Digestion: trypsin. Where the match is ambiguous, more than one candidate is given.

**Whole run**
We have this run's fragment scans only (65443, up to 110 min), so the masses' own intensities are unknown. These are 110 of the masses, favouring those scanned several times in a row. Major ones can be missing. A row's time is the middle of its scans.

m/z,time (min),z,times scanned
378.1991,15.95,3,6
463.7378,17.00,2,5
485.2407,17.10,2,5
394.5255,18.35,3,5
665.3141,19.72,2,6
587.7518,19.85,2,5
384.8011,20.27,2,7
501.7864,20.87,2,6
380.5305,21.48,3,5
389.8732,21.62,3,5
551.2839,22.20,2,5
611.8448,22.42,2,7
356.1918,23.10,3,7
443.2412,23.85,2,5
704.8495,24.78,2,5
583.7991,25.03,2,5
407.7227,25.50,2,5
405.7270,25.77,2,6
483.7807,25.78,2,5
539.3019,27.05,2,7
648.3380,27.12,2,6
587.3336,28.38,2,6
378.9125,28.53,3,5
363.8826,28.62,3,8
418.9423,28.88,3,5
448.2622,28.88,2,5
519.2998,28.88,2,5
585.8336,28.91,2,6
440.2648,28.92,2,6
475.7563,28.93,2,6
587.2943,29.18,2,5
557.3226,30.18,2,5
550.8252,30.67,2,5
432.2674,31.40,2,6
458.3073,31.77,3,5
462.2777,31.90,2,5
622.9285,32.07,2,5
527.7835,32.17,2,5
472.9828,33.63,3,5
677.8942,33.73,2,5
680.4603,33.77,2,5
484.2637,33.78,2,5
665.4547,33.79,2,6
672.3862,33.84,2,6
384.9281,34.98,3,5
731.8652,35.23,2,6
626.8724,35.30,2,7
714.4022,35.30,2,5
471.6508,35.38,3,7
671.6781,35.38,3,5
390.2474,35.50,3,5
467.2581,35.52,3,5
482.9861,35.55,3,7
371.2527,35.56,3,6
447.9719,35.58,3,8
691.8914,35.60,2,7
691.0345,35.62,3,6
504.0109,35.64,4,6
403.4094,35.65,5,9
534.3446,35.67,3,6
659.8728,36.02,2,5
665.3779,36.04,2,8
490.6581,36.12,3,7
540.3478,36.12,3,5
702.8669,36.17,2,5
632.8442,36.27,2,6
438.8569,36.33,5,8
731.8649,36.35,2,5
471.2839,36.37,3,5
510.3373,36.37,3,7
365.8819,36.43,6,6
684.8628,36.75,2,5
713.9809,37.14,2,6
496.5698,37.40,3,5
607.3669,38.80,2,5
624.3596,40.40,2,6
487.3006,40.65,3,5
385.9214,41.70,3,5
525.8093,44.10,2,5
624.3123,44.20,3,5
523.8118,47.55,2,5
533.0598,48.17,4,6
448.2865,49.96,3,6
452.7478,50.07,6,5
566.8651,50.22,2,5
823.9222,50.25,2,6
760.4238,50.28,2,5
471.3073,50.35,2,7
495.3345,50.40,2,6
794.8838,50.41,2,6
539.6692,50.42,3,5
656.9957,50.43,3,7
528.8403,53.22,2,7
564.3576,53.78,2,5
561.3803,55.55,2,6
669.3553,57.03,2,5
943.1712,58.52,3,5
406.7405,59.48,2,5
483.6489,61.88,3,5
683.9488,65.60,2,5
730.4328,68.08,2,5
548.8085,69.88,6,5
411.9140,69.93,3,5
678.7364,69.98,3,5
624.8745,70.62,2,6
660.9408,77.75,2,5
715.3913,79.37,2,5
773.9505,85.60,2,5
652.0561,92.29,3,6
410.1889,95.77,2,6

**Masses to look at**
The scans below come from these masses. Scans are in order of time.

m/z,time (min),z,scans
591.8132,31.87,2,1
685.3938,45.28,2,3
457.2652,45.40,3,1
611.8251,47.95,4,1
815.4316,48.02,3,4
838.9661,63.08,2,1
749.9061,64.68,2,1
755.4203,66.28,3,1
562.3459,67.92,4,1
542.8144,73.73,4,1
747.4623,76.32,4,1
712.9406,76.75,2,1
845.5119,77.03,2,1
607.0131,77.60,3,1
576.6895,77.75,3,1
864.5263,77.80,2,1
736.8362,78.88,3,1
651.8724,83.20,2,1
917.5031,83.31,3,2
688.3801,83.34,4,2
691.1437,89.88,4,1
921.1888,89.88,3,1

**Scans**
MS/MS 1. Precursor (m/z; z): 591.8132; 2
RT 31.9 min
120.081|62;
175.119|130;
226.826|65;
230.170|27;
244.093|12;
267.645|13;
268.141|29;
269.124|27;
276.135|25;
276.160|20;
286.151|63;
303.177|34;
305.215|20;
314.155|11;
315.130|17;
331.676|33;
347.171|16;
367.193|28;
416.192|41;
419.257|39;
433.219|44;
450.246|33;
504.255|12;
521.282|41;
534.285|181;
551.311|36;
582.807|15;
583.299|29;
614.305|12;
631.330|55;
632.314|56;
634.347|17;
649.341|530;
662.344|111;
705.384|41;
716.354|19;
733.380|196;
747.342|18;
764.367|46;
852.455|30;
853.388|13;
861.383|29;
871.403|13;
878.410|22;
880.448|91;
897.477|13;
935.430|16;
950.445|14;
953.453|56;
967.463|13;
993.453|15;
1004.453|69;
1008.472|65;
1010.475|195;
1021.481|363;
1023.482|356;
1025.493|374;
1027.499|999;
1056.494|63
Candidate: (+304.21)-NDQAFQR
ID confidence: 0.99
Next best: none in contention
Labelled peaks:
120.081	F immonium
175.119	y1
286.151	y2-NH3
303.177	y2
305.215	tag ion
315.130	int(DQA)
347.171	int(QAF)
419.257	b1
433.219	y3-NH3
450.246	y3
504.255	y4-NH3
521.282	y4
534.285	b2
582.807	prec-H2O(2+)
583.299	prec-NH3(2+)
632.314	y5-NH3
634.347	a3
649.341	y5
662.344	b3
705.384	a4
716.354	b4-NH3
733.380	b4
747.342	y6-NH3
764.367	y6
852.455	a5
880.448	b5

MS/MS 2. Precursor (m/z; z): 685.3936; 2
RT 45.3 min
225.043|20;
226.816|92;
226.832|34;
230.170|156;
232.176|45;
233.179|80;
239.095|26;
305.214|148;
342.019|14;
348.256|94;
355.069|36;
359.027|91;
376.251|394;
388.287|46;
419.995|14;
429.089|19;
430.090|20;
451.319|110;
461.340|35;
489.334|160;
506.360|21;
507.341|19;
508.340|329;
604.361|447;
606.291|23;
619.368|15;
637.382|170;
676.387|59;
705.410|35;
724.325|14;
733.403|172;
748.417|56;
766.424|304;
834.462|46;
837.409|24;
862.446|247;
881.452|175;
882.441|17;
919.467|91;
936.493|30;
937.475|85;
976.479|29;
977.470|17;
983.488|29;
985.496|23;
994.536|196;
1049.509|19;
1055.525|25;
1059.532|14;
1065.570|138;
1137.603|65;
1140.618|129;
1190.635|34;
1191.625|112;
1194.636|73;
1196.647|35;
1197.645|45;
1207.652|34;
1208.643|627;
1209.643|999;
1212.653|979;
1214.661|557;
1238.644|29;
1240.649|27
Candidate: (+304.21)-ALDEEGK(+304.21)
ID confidence: 0.99
Next best: none in contention
Labelled peaks:
305.214	tag ion
348.256	a1
376.251	b1
451.319	y1
461.340	a2
489.334	b2
508.340	y2
604.361	b3
619.368	y3-H2O
637.382	y3
676.387	prec-H2O(2+)
705.410	a4
733.403	b4
748.417	y4-H2O
766.424	y4
862.446	b5
881.452	y5
919.467	b6
994.536	y6

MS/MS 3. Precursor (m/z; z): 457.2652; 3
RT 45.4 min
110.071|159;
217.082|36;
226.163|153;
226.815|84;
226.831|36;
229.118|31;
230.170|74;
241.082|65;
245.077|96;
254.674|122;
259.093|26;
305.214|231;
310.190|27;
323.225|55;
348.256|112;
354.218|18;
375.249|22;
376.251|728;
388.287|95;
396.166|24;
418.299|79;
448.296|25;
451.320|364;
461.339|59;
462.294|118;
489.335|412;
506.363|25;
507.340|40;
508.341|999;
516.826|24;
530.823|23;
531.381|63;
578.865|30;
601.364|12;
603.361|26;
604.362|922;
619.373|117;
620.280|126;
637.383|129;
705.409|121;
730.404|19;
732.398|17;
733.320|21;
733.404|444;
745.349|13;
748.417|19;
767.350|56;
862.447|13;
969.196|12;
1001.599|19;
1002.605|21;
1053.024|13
The same neutral mass as scan 2, at another charge and at about the same time. Shared peaks include scan 2's b1, b2, b3, b4, b5, y1, y2 and y3.
Candidate: (+304.21)-ALDEEGK(+304.21)
ID confidence: 0.95
Next best: none in contention
Labelled peaks:
217.082	int(DE-CO)
226.163	y1(2+)
229.118	int(LD)
241.082	int(EE-H2O)
245.077	int(DE)
254.674	y2(2+)
259.093	int(EE)
305.214	tag ion
310.190	y3-H2O(2+)
348.256	a1
376.251	b1
451.320	y1
461.339	a2
489.335	b2
508.341	y2
604.362	b3
619.373	y3-H2O
637.383	y3
705.409	a4
733.404	b4
748.417	y4-H2O
862.447	b5

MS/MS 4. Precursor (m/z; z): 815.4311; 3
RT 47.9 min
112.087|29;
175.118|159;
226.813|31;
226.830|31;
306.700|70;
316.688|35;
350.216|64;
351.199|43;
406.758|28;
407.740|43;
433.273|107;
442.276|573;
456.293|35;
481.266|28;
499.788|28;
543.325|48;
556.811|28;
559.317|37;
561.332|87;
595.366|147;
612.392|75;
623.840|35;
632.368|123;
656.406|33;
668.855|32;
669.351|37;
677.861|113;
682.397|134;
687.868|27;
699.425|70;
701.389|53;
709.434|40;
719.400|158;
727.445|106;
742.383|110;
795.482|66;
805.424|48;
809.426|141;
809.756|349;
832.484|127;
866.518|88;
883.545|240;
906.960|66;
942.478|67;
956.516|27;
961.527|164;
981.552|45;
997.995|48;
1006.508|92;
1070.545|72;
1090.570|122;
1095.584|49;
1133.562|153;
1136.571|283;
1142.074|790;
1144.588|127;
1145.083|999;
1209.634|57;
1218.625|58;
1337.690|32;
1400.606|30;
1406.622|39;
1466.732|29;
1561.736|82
Candidate: (+304.21)-QQASLEEQNNDALSPAIRR
ID confidence: 0.99
Next best: none in contention
Labelled peaks:
112.087	R-NH3 immonium
175.118	y1
306.700	y5(2+)
350.216	y6(2+)
406.758	y7(2+)
433.273	b1
442.276	y8(2+)
499.788	y9(2+)
543.325	b2-H2O
556.811	y10(2+)
561.332	b2
595.366	y5-NH3
612.392	y5
632.368	b3
668.855	y12-H2O(2+)
669.351	y12-NH3(2+)
677.861	y12(2+)
682.397	y6-NH3
699.425	y6
701.389	b4-H2O
719.400	b4
742.383	y13(2+)
795.482	y7-NH3
809.426	prec-H2O(3+)
809.756	prec-NH3(3+)
832.484	b5
866.518	y8-NH3
883.545	y8
906.960	y16(2+)
942.478	y17(2+)
961.527	b6
981.552	y9-NH3
997.995	y18-NH3(2+)
1006.508	y18(2+)
1090.570	b7
1095.584	y10-NH3
1209.634	y11-NH3
1218.625	b8
1337.690	y12-NH3
1466.732	y13-NH3
1561.736	b11

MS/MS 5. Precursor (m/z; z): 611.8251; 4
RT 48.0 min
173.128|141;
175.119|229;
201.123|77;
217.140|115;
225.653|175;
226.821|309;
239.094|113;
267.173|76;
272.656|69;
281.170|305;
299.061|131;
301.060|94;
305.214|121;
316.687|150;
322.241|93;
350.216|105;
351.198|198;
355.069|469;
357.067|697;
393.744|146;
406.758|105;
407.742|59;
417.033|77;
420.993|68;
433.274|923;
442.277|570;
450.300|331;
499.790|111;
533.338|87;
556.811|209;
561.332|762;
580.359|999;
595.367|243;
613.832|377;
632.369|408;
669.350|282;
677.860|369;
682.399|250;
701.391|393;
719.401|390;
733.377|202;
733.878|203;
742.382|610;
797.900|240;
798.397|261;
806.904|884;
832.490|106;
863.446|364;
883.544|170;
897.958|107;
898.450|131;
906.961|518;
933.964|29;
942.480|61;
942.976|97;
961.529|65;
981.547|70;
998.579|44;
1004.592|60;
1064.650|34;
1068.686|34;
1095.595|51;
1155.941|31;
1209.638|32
The same neutral mass as scan 4, in a different charge state and at about the same time. The peaks in common include that scan's y8, y8(2+), y9(2+), y10(2+), y12(2+), y13(2+), y16(2+) and y17(2+).
Candidate: (+304.21)-QQASLEEQNNDALSPAIRR
ID confidence: 0.99
Next best: none in contention
Labelled peaks:
173.128	int(SL-CO)
175.119	y1
201.123	int(SL)
305.214	tag ion
350.216	y6(2+)
406.758	y7(2+)
433.274	b1
442.277	y8(2+)
499.790	y9(2+)
533.338	a2
556.811	y10(2+)
561.332	b2
595.367	y5-NH3
613.832	y11(2+)
632.369	b3
669.350	y12-NH3(2+)
677.860	y12(2+)
682.399	y6-NH3
701.391	b4-H2O
719.401	b4
733.377	y13-H2O(2+)
733.878	y13-H2O(2+) isotope
742.382	y13(2+)
797.900	y14-H2O(2+)
798.397	y14-NH3(2+)
806.904	y14(2+)
832.490	b5
863.446	y15(2+)
883.544	y8
897.958	y16-H2O(2+)
898.450	y16-NH3(2+)
906.961	y16(2+)
933.964	y17-NH3(2+)
942.480	y17(2+)
942.976	y17(2+) isotope
961.529	b6
981.547	y9-NH3
998.579	y9
1095.595	y10-NH3
1209.638	y11-NH3

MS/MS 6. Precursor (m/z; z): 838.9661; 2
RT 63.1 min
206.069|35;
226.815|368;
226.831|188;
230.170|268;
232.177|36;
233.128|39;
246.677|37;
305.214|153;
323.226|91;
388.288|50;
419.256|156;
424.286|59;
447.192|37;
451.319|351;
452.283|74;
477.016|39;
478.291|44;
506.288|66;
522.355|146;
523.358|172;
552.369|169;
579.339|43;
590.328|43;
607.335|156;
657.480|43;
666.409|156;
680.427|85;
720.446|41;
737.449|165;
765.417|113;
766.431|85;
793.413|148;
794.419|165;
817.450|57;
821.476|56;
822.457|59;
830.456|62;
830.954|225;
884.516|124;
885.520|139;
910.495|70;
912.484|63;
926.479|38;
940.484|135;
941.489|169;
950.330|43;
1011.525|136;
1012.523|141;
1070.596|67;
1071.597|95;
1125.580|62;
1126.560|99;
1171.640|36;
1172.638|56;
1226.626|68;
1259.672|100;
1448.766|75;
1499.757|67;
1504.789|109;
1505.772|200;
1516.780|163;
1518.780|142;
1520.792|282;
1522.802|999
Candidate: (+304.21)-NSTWFANTK(+304.21)
ID confidence: 0.99
Next best: none in contention
Labelled peaks:
305.214	tag ion
419.256	b1
451.319	y1
478.291	a2
506.288	b2
552.369	y2
579.339	a3
607.335	b3
666.409	y3
737.449	y4
765.417	a4
793.413	b4
830.456	prec-NH3(2+)
884.516	y5
885.520	y5 isotope
912.484	a5
940.484	b5
1011.525	b6
1012.523	b6 isotope
1070.596	y6
1125.580	b7
1171.640	y7
1226.626	b8

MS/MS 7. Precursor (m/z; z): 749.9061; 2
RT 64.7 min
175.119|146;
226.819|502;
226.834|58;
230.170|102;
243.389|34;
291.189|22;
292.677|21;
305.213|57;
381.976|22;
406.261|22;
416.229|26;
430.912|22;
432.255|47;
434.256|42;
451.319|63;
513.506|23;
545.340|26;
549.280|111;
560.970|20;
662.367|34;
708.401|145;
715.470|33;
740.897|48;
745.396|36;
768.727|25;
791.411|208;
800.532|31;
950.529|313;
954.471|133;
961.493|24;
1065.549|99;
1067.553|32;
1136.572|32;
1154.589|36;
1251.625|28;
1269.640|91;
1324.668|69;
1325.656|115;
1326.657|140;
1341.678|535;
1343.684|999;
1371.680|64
Candidate: (+304.21)-EDLEYISAVR
ID confidence: 0.99
Next best: none in contention
Labelled peaks:
175.119	y1
305.213	tag ion
406.261	a1
432.255	y4
434.256	b1
545.340	y5
549.280	b2
662.367	b3
708.401	y6
740.897	prec-H2O(2+)
791.411	b4
950.529	y8
954.471	b5
1065.549	y9
1067.553	b6
1136.572	b7-H2O
1154.589	b7

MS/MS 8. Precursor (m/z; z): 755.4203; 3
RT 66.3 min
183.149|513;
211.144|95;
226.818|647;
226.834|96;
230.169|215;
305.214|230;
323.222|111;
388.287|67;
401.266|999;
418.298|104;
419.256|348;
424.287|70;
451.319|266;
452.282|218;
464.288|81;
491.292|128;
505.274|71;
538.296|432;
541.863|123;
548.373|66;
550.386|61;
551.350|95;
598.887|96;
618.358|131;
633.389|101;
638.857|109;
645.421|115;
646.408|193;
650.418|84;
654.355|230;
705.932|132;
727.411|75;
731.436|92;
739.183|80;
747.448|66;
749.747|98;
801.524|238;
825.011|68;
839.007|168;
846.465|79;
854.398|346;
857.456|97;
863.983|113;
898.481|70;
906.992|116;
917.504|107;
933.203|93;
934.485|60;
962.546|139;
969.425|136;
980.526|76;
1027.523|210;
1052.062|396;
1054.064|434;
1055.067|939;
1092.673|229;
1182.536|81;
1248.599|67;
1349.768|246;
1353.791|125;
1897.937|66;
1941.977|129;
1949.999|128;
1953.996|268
Candidate: (+304.21)-FVVK(+304.21)NVDNSDSYLR
ID confidence: 0.99
Next best: none in contention
Labelled peaks:
305.214	tag ion
424.287	a1
452.282	b1
538.296	y4
541.863	b4(2+)
551.350	b2
598.887	b5(2+)
650.418	b3
705.932	b7(2+)
749.747	prec-NH3(3+)
854.398	y7
857.456	y12(2+)
863.983	b10(2+)
906.992	y13(2+)
969.425	y8
1182.536	y10

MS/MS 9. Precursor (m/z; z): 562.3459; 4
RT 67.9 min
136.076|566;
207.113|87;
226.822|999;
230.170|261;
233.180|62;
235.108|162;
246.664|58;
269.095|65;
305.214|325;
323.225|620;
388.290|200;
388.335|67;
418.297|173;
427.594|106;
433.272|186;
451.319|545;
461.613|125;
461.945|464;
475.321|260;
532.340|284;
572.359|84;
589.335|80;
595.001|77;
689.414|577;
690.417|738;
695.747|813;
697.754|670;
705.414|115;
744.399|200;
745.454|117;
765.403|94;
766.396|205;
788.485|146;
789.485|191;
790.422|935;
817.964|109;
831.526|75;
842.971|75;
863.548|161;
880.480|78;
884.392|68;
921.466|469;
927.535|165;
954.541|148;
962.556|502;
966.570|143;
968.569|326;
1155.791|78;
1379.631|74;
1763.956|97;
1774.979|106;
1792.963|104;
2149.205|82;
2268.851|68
Candidate: no reliable match

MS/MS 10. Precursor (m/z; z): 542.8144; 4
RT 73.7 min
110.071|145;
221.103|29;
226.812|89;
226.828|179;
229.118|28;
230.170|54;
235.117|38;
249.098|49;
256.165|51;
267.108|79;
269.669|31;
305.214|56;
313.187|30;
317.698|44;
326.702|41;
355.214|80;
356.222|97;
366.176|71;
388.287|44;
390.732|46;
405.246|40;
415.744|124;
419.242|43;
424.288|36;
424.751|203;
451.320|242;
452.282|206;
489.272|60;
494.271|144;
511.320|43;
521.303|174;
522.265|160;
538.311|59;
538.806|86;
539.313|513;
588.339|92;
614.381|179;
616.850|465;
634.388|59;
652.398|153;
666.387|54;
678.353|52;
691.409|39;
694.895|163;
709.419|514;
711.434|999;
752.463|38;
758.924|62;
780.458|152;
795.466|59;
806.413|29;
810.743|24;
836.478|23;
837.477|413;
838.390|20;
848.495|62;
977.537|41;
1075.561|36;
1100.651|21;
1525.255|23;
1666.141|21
Candidate: (+304.21)-FSLGAGVGVVEHPYK(+304.21)
ID confidence: 0.99
Next best: none in contention
Labelled peaks:
110.071	H immonium
229.118	int(VE)
235.117	int(HP)
249.098	int(EH-H2O)
256.165	int(VGV)
267.108	int(EH)
305.214	tag ion
313.187	int(GVGV)
356.222	y3(2+)
366.176	int(VEH)
424.288	a1
424.751	y4(2+)
451.320	y1
452.282	b1
489.272	y5(2+)
511.320	a2
521.303	b2-H2O
538.311	prec-H2O(4+)
538.806	y6(2+)
539.313	b2
588.339	y7(2+)
614.381	y2
616.850	y8(2+)
634.388	b3-H2O
652.398	b3
666.387	y9(2+)
691.409	b4-H2O
694.895	y10(2+)
709.419	b4
711.434	y3
752.463	a5
758.924	y12(2+)
780.458	b5
837.477	b6
848.495	y4
977.537	y5

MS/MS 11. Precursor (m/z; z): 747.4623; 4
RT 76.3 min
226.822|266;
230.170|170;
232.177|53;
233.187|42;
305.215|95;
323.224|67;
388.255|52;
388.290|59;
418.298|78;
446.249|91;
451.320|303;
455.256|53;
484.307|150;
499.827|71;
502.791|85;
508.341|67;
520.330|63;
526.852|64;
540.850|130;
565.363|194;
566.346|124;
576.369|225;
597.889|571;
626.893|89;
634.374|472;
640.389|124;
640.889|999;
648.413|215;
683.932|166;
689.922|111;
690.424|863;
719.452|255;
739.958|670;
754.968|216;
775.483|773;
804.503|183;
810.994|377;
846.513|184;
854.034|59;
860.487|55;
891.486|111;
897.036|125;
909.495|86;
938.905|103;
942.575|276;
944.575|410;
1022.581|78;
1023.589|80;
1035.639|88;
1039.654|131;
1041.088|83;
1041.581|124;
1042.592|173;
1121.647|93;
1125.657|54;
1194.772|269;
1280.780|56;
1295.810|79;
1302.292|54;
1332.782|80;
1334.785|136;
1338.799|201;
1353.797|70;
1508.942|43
Candidate: (+304.21)-TK(+304.21)ELAEVVAAATPVK(+304.21)DK(+304.21)
ID confidence: 0.99
Next best: none in contention
Labelled peaks:
305.215	tag ion
451.320	y1
484.307	b3(2+)
499.827	y3(2+)
540.850	b4(2+)
566.346	y2
576.369	b5(2+)
597.889	y5(2+)
640.889	b6(2+)
648.413	y6(2+)
683.932	y7(2+)
690.424	b7(2+)
719.452	y8(2+)
739.958	b8(2+)
754.968	y9(2+)
775.483	b9(2+)
804.503	y10(2+)
810.994	b10(2+)
846.513	b11(2+)
854.034	y11(2+)
897.036	b12(2+)
1194.772	y5
1280.780	b6
1295.810	y6
1508.942	y9
Looks chimeric with: (+304.21)-SIGPYSLVSQQPLGGK(+304.21) [z=3] - y2 508.341, y3 565.363, b6 909.495, b7 1022.581, b8 1121.647

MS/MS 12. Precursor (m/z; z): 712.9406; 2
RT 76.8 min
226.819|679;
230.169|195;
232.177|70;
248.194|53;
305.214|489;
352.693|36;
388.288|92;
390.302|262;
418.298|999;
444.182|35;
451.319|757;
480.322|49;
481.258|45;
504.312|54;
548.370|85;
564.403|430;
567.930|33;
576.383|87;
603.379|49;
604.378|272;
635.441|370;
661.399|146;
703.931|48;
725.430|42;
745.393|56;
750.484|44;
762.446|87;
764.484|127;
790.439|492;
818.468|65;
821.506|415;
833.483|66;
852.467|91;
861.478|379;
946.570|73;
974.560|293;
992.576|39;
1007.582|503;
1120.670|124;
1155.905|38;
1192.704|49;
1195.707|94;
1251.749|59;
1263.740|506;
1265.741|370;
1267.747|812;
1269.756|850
Candidate: (+304.21)-LWGEALK(+304.21)
ID confidence: 0.99
Next best: none in contention
Labelled peaks:
305.214	tag ion
390.302	a1
418.298	b1
451.319	y1
564.403	y2
576.383	a2
604.378	b2
635.441	y3
661.399	b3
703.931	prec-H2O(2+)
762.446	a4
764.484	y4
790.439	b4
821.506	y5
833.483	a5
861.478	b5
946.570	a6
974.560	b6
1007.582	y6

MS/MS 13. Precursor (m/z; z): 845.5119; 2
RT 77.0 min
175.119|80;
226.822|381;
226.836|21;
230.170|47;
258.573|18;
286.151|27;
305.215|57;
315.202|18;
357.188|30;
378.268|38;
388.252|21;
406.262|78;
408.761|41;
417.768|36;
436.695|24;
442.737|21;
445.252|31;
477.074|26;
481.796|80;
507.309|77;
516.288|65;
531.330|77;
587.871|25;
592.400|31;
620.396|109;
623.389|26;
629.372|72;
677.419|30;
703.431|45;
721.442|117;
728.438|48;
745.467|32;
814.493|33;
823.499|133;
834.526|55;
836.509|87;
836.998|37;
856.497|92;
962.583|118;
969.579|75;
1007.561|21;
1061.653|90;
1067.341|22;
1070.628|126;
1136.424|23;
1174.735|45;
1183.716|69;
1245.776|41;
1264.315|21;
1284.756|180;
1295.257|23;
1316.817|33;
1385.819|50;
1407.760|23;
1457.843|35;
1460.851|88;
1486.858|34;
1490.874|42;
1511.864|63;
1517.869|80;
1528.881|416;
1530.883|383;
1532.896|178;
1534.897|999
Candidate: (+304.21)-TTLTLQVIAAAQR
ID confidence: 0.99
Next best: none in contention
Labelled peaks:
175.119	y1
286.151	y2-NH3
305.215	tag ion
357.188	y3-NH3
378.268	a1
406.262	b1
445.252	y4
507.309	b2
516.288	y5
592.400	a3
620.396	b3
629.372	y6
703.431	b4-H2O
721.442	b4
728.438	y7
834.526	b5
836.509	prec-H2O(2+)
836.998	prec-NH3(2+)
856.497	y8
962.583	b6
969.579	y9
1061.653	b7
1070.628	y10
1174.735	b8
1183.716	y11
1245.776	b9
1284.756	y12
1316.817	b10

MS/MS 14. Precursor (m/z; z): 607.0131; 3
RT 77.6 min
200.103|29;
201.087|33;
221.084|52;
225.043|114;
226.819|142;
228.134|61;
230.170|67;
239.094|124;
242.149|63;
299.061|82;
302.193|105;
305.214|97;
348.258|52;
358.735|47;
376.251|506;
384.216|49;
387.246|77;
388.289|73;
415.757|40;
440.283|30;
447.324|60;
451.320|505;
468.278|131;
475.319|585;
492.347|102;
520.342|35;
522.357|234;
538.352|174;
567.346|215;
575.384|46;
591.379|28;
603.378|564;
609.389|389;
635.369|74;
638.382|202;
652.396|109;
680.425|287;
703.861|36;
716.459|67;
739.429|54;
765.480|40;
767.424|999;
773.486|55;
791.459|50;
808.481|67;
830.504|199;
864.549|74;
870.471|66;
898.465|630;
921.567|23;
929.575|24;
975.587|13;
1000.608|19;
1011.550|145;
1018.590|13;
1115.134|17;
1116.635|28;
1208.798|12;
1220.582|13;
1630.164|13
Candidate: (+304.21)-YVAEMLQASAK(+304.21)
ID confidence: 0.99
Next best: none in contention
Labelled peaks:
200.103	int(QA)
201.087	int(AE)
242.149	int(LQ)
305.214	tag ion
440.283	a1
451.320	y1
468.278	b1
522.357	y2
567.346	b2
591.379	y3-H2O
609.389	y3
638.382	b3
680.425	y4
739.429	a4
767.424	b4
791.459	y5-NH3
808.481	y5
870.471	a5
898.465	b5
921.567	y6
1011.550	b6

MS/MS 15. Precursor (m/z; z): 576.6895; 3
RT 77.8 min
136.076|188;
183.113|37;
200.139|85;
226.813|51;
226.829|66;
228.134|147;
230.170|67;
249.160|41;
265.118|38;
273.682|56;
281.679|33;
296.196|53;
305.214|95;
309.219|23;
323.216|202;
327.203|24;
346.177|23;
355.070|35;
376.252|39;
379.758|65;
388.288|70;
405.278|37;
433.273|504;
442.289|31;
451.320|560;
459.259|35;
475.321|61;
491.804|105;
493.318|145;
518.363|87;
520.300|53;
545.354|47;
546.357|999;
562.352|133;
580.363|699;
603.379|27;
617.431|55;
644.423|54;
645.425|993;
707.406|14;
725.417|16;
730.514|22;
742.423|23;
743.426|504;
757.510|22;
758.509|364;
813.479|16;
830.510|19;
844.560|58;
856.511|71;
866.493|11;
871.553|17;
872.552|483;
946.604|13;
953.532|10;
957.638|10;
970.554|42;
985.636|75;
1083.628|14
Candidate: (+304.21)-QIVLNLYEK(+304.21)
ID confidence: 0.99
Next best: none in contention
Labelled peaks:
136.076	Y immonium
200.139	int(LN-CO)
228.134	int(LN)
281.679	y2-H2O(2+)
305.214	tag ion
327.203	int(VLN)
405.278	a1
433.273	b1
451.320	y1
518.363	a2
546.357	b2
562.352	y2-H2O
580.363	y2
617.431	a3
645.425	b3
725.417	y3-H2O
730.514	a4
743.426	y3
758.509	b4
844.560	a5
856.511	y4
872.552	b5
953.532	y5-NH3
957.638	a6
970.554	y5
985.636	b6
1083.628	y6

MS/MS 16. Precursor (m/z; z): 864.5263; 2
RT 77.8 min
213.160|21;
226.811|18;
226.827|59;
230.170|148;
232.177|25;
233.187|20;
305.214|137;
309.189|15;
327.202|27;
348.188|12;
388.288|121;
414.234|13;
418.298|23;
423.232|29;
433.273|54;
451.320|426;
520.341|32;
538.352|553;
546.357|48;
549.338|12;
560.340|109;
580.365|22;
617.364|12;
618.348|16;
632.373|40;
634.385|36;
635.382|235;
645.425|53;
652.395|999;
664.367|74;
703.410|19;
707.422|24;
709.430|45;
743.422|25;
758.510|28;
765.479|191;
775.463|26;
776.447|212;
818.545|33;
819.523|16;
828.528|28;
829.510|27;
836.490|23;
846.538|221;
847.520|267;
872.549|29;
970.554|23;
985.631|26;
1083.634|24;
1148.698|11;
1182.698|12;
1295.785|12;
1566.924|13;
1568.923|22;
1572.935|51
Same neutral mass as scan 15, at another charge and at about the same time. Shared peaks include that scan's b4, b5, b6, y1, y2, y3, y5 and y6.
Candidate: (+304.21)-QIVLNLYEK(+304.21)
ID confidence: 0.90
Next best: none in contention
Labelled peaks:
305.214	tag ion
433.273	b1
451.320	y1
546.357	b2
580.365	y2
645.425	b3
743.422	y3
758.510	b4
872.549	b5
970.554	y5
985.631	b6
1083.634	y6
1148.698	b7
1182.698	y7
1295.785	y8

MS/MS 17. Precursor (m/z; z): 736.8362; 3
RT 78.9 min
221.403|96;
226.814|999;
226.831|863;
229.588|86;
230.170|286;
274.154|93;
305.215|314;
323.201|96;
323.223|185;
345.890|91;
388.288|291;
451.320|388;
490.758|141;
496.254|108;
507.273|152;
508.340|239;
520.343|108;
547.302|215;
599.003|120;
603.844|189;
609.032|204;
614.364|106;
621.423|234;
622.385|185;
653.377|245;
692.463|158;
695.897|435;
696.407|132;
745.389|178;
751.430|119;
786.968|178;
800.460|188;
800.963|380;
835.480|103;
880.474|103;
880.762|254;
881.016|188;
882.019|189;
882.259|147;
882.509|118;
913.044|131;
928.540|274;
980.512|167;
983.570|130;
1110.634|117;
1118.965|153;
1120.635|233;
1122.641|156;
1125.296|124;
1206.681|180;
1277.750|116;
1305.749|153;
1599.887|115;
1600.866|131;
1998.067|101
Candidate: unknown

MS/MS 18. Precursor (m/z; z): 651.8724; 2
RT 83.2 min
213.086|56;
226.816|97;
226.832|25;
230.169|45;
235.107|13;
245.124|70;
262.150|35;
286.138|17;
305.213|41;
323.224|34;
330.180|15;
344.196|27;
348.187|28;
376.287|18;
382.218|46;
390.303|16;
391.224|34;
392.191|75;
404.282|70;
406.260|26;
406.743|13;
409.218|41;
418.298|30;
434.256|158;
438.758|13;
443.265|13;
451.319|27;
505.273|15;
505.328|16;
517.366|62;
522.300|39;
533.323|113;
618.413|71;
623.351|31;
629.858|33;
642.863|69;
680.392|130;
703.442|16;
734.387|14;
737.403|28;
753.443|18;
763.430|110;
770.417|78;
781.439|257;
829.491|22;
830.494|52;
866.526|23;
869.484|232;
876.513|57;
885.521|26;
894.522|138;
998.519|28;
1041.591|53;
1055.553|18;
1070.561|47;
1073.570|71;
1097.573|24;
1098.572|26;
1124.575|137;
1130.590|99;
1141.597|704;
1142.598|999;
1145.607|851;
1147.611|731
Candidate: (+304.21)-EVFTLFSR
ID confidence: 0.99
Next best: none in contention
Labelled peaks:
245.124	y2-NH3
262.150	y2
305.213	tag ion
392.191	y3-NH3
406.260	a1
409.218	y3
434.256	b1
505.273	y4-NH3
505.328	a2
522.300	y4
533.323	b2
623.351	y5
642.863	prec-H2O(2+)
680.392	b3
753.443	a4
763.430	b4-H2O
770.417	y6
781.439	b4
866.526	a5
869.484	y7
876.513	b5-H2O
894.522	b5
1041.591	b6

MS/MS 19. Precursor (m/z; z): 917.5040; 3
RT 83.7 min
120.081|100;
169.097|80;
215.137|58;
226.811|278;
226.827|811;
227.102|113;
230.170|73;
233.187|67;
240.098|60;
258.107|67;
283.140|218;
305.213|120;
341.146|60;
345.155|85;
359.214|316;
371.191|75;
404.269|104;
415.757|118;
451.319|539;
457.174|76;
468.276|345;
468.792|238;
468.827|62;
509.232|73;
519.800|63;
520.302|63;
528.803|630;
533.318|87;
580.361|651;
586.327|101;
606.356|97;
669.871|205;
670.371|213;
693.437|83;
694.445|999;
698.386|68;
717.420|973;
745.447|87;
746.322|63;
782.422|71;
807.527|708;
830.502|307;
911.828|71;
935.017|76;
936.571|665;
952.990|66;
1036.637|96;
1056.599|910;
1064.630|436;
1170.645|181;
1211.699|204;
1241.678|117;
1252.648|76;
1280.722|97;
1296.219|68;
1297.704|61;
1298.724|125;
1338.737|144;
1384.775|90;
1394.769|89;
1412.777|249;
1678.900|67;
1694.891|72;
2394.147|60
Candidate: (+304.21)-YLLLQ(+0.98)QFSNPANPEIHEK(+304.21)
ID confidence: 0.99
Next best: none in contention
Labelled peaks:
120.081	F immonium
169.097	int(PA)
227.102	int(PE)
258.107	int(Q(+0.98)Q)
283.140	int(NPA)
305.213	tag ion
341.146	int(NPE)
359.214	y3(2+)
371.191	int(LQ(+0.98)Q)
415.757	y4(2+)
451.319	y1
468.276	b1
509.232	int(EIHE)
519.800	y6-H2O(2+)
520.302	y6-H2O(2+) isotope
528.803	y6(2+)
580.361	y2
669.871	y9(2+)
670.371	y9(2+) isotope
694.445	b3
717.420	y3
807.527	b4
830.502	y4
911.828	prec-NH3(3+)
936.571	b5
1036.637	a6
1056.599	y6
1064.630	b6
1170.645	y7
1211.699	b7
1241.678	y8
1280.722	b8-H2O
1298.724	b8
1338.737	y9
1384.775	a9
1394.769	b9-H2O
1412.777	b9
1694.891	b12

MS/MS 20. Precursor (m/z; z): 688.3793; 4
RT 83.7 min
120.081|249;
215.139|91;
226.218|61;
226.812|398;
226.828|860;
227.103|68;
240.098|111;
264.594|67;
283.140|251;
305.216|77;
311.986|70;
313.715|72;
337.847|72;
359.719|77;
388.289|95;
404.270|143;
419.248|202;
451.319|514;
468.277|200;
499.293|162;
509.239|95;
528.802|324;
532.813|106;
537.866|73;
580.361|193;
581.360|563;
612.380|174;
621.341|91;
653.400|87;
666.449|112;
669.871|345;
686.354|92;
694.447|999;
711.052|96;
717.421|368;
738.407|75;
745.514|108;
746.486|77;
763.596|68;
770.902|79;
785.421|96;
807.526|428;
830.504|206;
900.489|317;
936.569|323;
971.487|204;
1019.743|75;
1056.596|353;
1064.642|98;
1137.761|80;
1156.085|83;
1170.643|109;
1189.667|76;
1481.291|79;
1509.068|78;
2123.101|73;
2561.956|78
The same neutral mass as scan 19, at another charge and at about the same time. The peaks in common include that scan's y1, y2, y3, y4, y6, y6(2+), y7 and y9(2+).
Candidate: (+304.21)-YLLLQ(+0.98)QFSNPANPEIHEK(+304.21)
ID confidence: 0.95
Next best: none in contention
Labelled peaks:
120.081	F immonium
227.103	int(PE)
283.140	int(NPA)
305.216	tag ion
451.319	y1
468.277	b1
528.802	y6(2+)
580.361	y2
581.360	b2
621.341	y8(2+)
666.449	a3
669.871	y9(2+)
686.354	y15(3+)
694.447	b3
717.421	y3
807.526	b4
830.504	y4
936.569	b5
1056.596	y6
1064.642	b6
1170.643	y7

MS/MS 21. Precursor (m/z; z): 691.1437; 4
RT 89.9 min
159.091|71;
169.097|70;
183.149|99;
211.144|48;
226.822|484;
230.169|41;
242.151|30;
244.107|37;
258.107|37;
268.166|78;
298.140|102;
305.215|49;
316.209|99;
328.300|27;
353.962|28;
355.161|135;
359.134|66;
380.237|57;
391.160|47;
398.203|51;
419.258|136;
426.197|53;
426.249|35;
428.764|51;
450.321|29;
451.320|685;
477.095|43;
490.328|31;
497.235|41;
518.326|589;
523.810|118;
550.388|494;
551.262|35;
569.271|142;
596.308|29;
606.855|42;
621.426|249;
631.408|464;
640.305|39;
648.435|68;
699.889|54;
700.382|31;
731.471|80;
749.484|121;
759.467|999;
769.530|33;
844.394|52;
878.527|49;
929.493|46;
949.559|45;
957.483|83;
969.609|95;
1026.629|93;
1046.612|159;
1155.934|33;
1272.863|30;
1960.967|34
Candidate: (+304.21)-NVLQPIGWDAFGLPAEGAAVK(+304.21)
ID confidence: 0.99
Next best: none in contention
Labelled peaks:
159.091	W immonium
169.097	int(PA)
183.149	int(PI-CO)
211.144	int(PI)
242.151	int(LQ)
244.107	int(GW)
258.107	int(AEG)
268.166	int(PIG)
298.140	int(PAE)
305.215	tag ion
355.161	int(PAEG)
359.134	int(GWD)
391.160	int(DAFG)
419.258	b1
426.197	int(PAEGA)
451.320	y1
490.328	a2
497.235	int(PAEGAA)
518.326	b2
523.810	y8(2+)
550.388	y2
569.271	int(PIGWD)
621.426	y3
631.408	b3
640.305	int(PIGWDA)
731.471	a4
749.484	y5
759.467	b4
878.527	y6
949.559	y7
969.609	b6
1026.629	b7
1046.612	y8

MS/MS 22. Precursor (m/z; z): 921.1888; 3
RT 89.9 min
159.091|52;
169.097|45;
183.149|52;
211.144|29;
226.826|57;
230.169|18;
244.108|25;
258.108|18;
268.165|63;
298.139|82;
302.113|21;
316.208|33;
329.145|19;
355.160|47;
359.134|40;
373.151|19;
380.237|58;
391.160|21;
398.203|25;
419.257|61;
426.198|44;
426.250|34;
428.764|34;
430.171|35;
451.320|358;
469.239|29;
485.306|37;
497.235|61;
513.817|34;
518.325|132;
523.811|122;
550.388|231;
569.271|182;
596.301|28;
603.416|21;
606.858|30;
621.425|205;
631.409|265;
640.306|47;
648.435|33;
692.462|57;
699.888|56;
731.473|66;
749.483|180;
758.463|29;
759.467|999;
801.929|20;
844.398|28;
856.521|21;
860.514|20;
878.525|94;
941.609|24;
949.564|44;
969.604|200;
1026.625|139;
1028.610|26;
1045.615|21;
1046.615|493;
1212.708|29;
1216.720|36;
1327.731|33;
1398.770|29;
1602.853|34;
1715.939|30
The same neutral mass as scan 21, at another charge and at about the same time. Shared peaks include scan 21's y1, y2, y3, y5, y6, y7, y8 and y8(2+).
Candidate: (+304.21)-NVLQPIGWDAFGLPAEGAAVK(+304.21)
ID confidence: 0.99
Next best: none in contention
Labelled peaks:
159.091	W immonium
169.097	int(PA)
183.149	int(PI-CO)
211.144	int(PI)
244.108	int(GW)
258.108	int(AEG)
268.165	int(PIG)
298.139	int(PAE)
302.113	int(WD)
329.145	int(AEGA)
355.160	int(PAEG)
359.134	int(GWD)
373.151	int(WDA)
391.160	int(DAFG)
419.257	b1
426.198	int(PAEGA)
430.171	int(GWDA)
451.320	y1
497.235	int(PAEGAA)
518.325	b2
523.811	y8(2+)
550.388	y2
569.271	int(PIGWD)
603.416	a3
621.425	y3
631.409	b3
640.306	int(PIGWDA)
692.462	y4
731.473	a4
749.483	y5
759.467	b4
856.521	b5
860.514	y6-H2O
878.525	y6
941.609	a6
949.564	y7
969.604	b6
1026.625	b7
1028.610	y8-H2O
1046.615	y8
1212.708	b8
1216.720	y10
1327.731	b9
1398.770	b10
1602.853	b12
1715.939	b13

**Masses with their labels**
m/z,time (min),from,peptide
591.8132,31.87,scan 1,(+304.21)-NDQAFQR
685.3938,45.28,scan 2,(+304.21)-ALDEEGK(+304.21)
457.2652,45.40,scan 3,(+304.21)-ALDEEGK(+304.21)
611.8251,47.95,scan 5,(+304.21)-QQASLEEQNNDALSPAIRR
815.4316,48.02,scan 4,(+304.21)-QQASLEEQNNDALSPAIRR
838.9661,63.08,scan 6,(+304.21)-NSTWFANTK(+304.21)
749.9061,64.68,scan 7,(+304.21)-EDLEYISAVR
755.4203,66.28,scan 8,(+304.21)-FVVK(+304.21)NVDNSDSYLR
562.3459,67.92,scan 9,no label
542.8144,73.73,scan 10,(+304.21)-FSLGAGVGVVEHPYK(+304.21)
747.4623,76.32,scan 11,(+304.21)-TK(+304.21)ELAEVVAAATPVK(+304.21)DK(+304.21)
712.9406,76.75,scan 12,(+304.21)-LWGEALK(+304.21)
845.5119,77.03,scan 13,(+304.21)-TTLTLQVIAAAQR
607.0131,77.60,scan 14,(+304.21)-YVAEMLQASAK(+304.21)
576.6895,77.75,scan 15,(+304.21)-QIVLNLYEK(+304.21)
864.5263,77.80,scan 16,(+304.21)-QIVLNLYEK(+304.21)
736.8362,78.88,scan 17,no label
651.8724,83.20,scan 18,(+304.21)-EVFTLFSR
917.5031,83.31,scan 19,(+304.21)-YLLLQ(+0.98)QFSNPANPEIHEK(+304.21)
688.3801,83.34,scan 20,(+304.21)-YLLLQ(+0.98)QFSNPANPEIHEK(+304.21)
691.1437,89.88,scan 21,(+304.21)-NVLQPIGWDAFGLPAEGAAVK(+304.21)
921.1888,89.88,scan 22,(+304.21)-NVLQPIGWDAFGLPAEGAAVK(+304.21)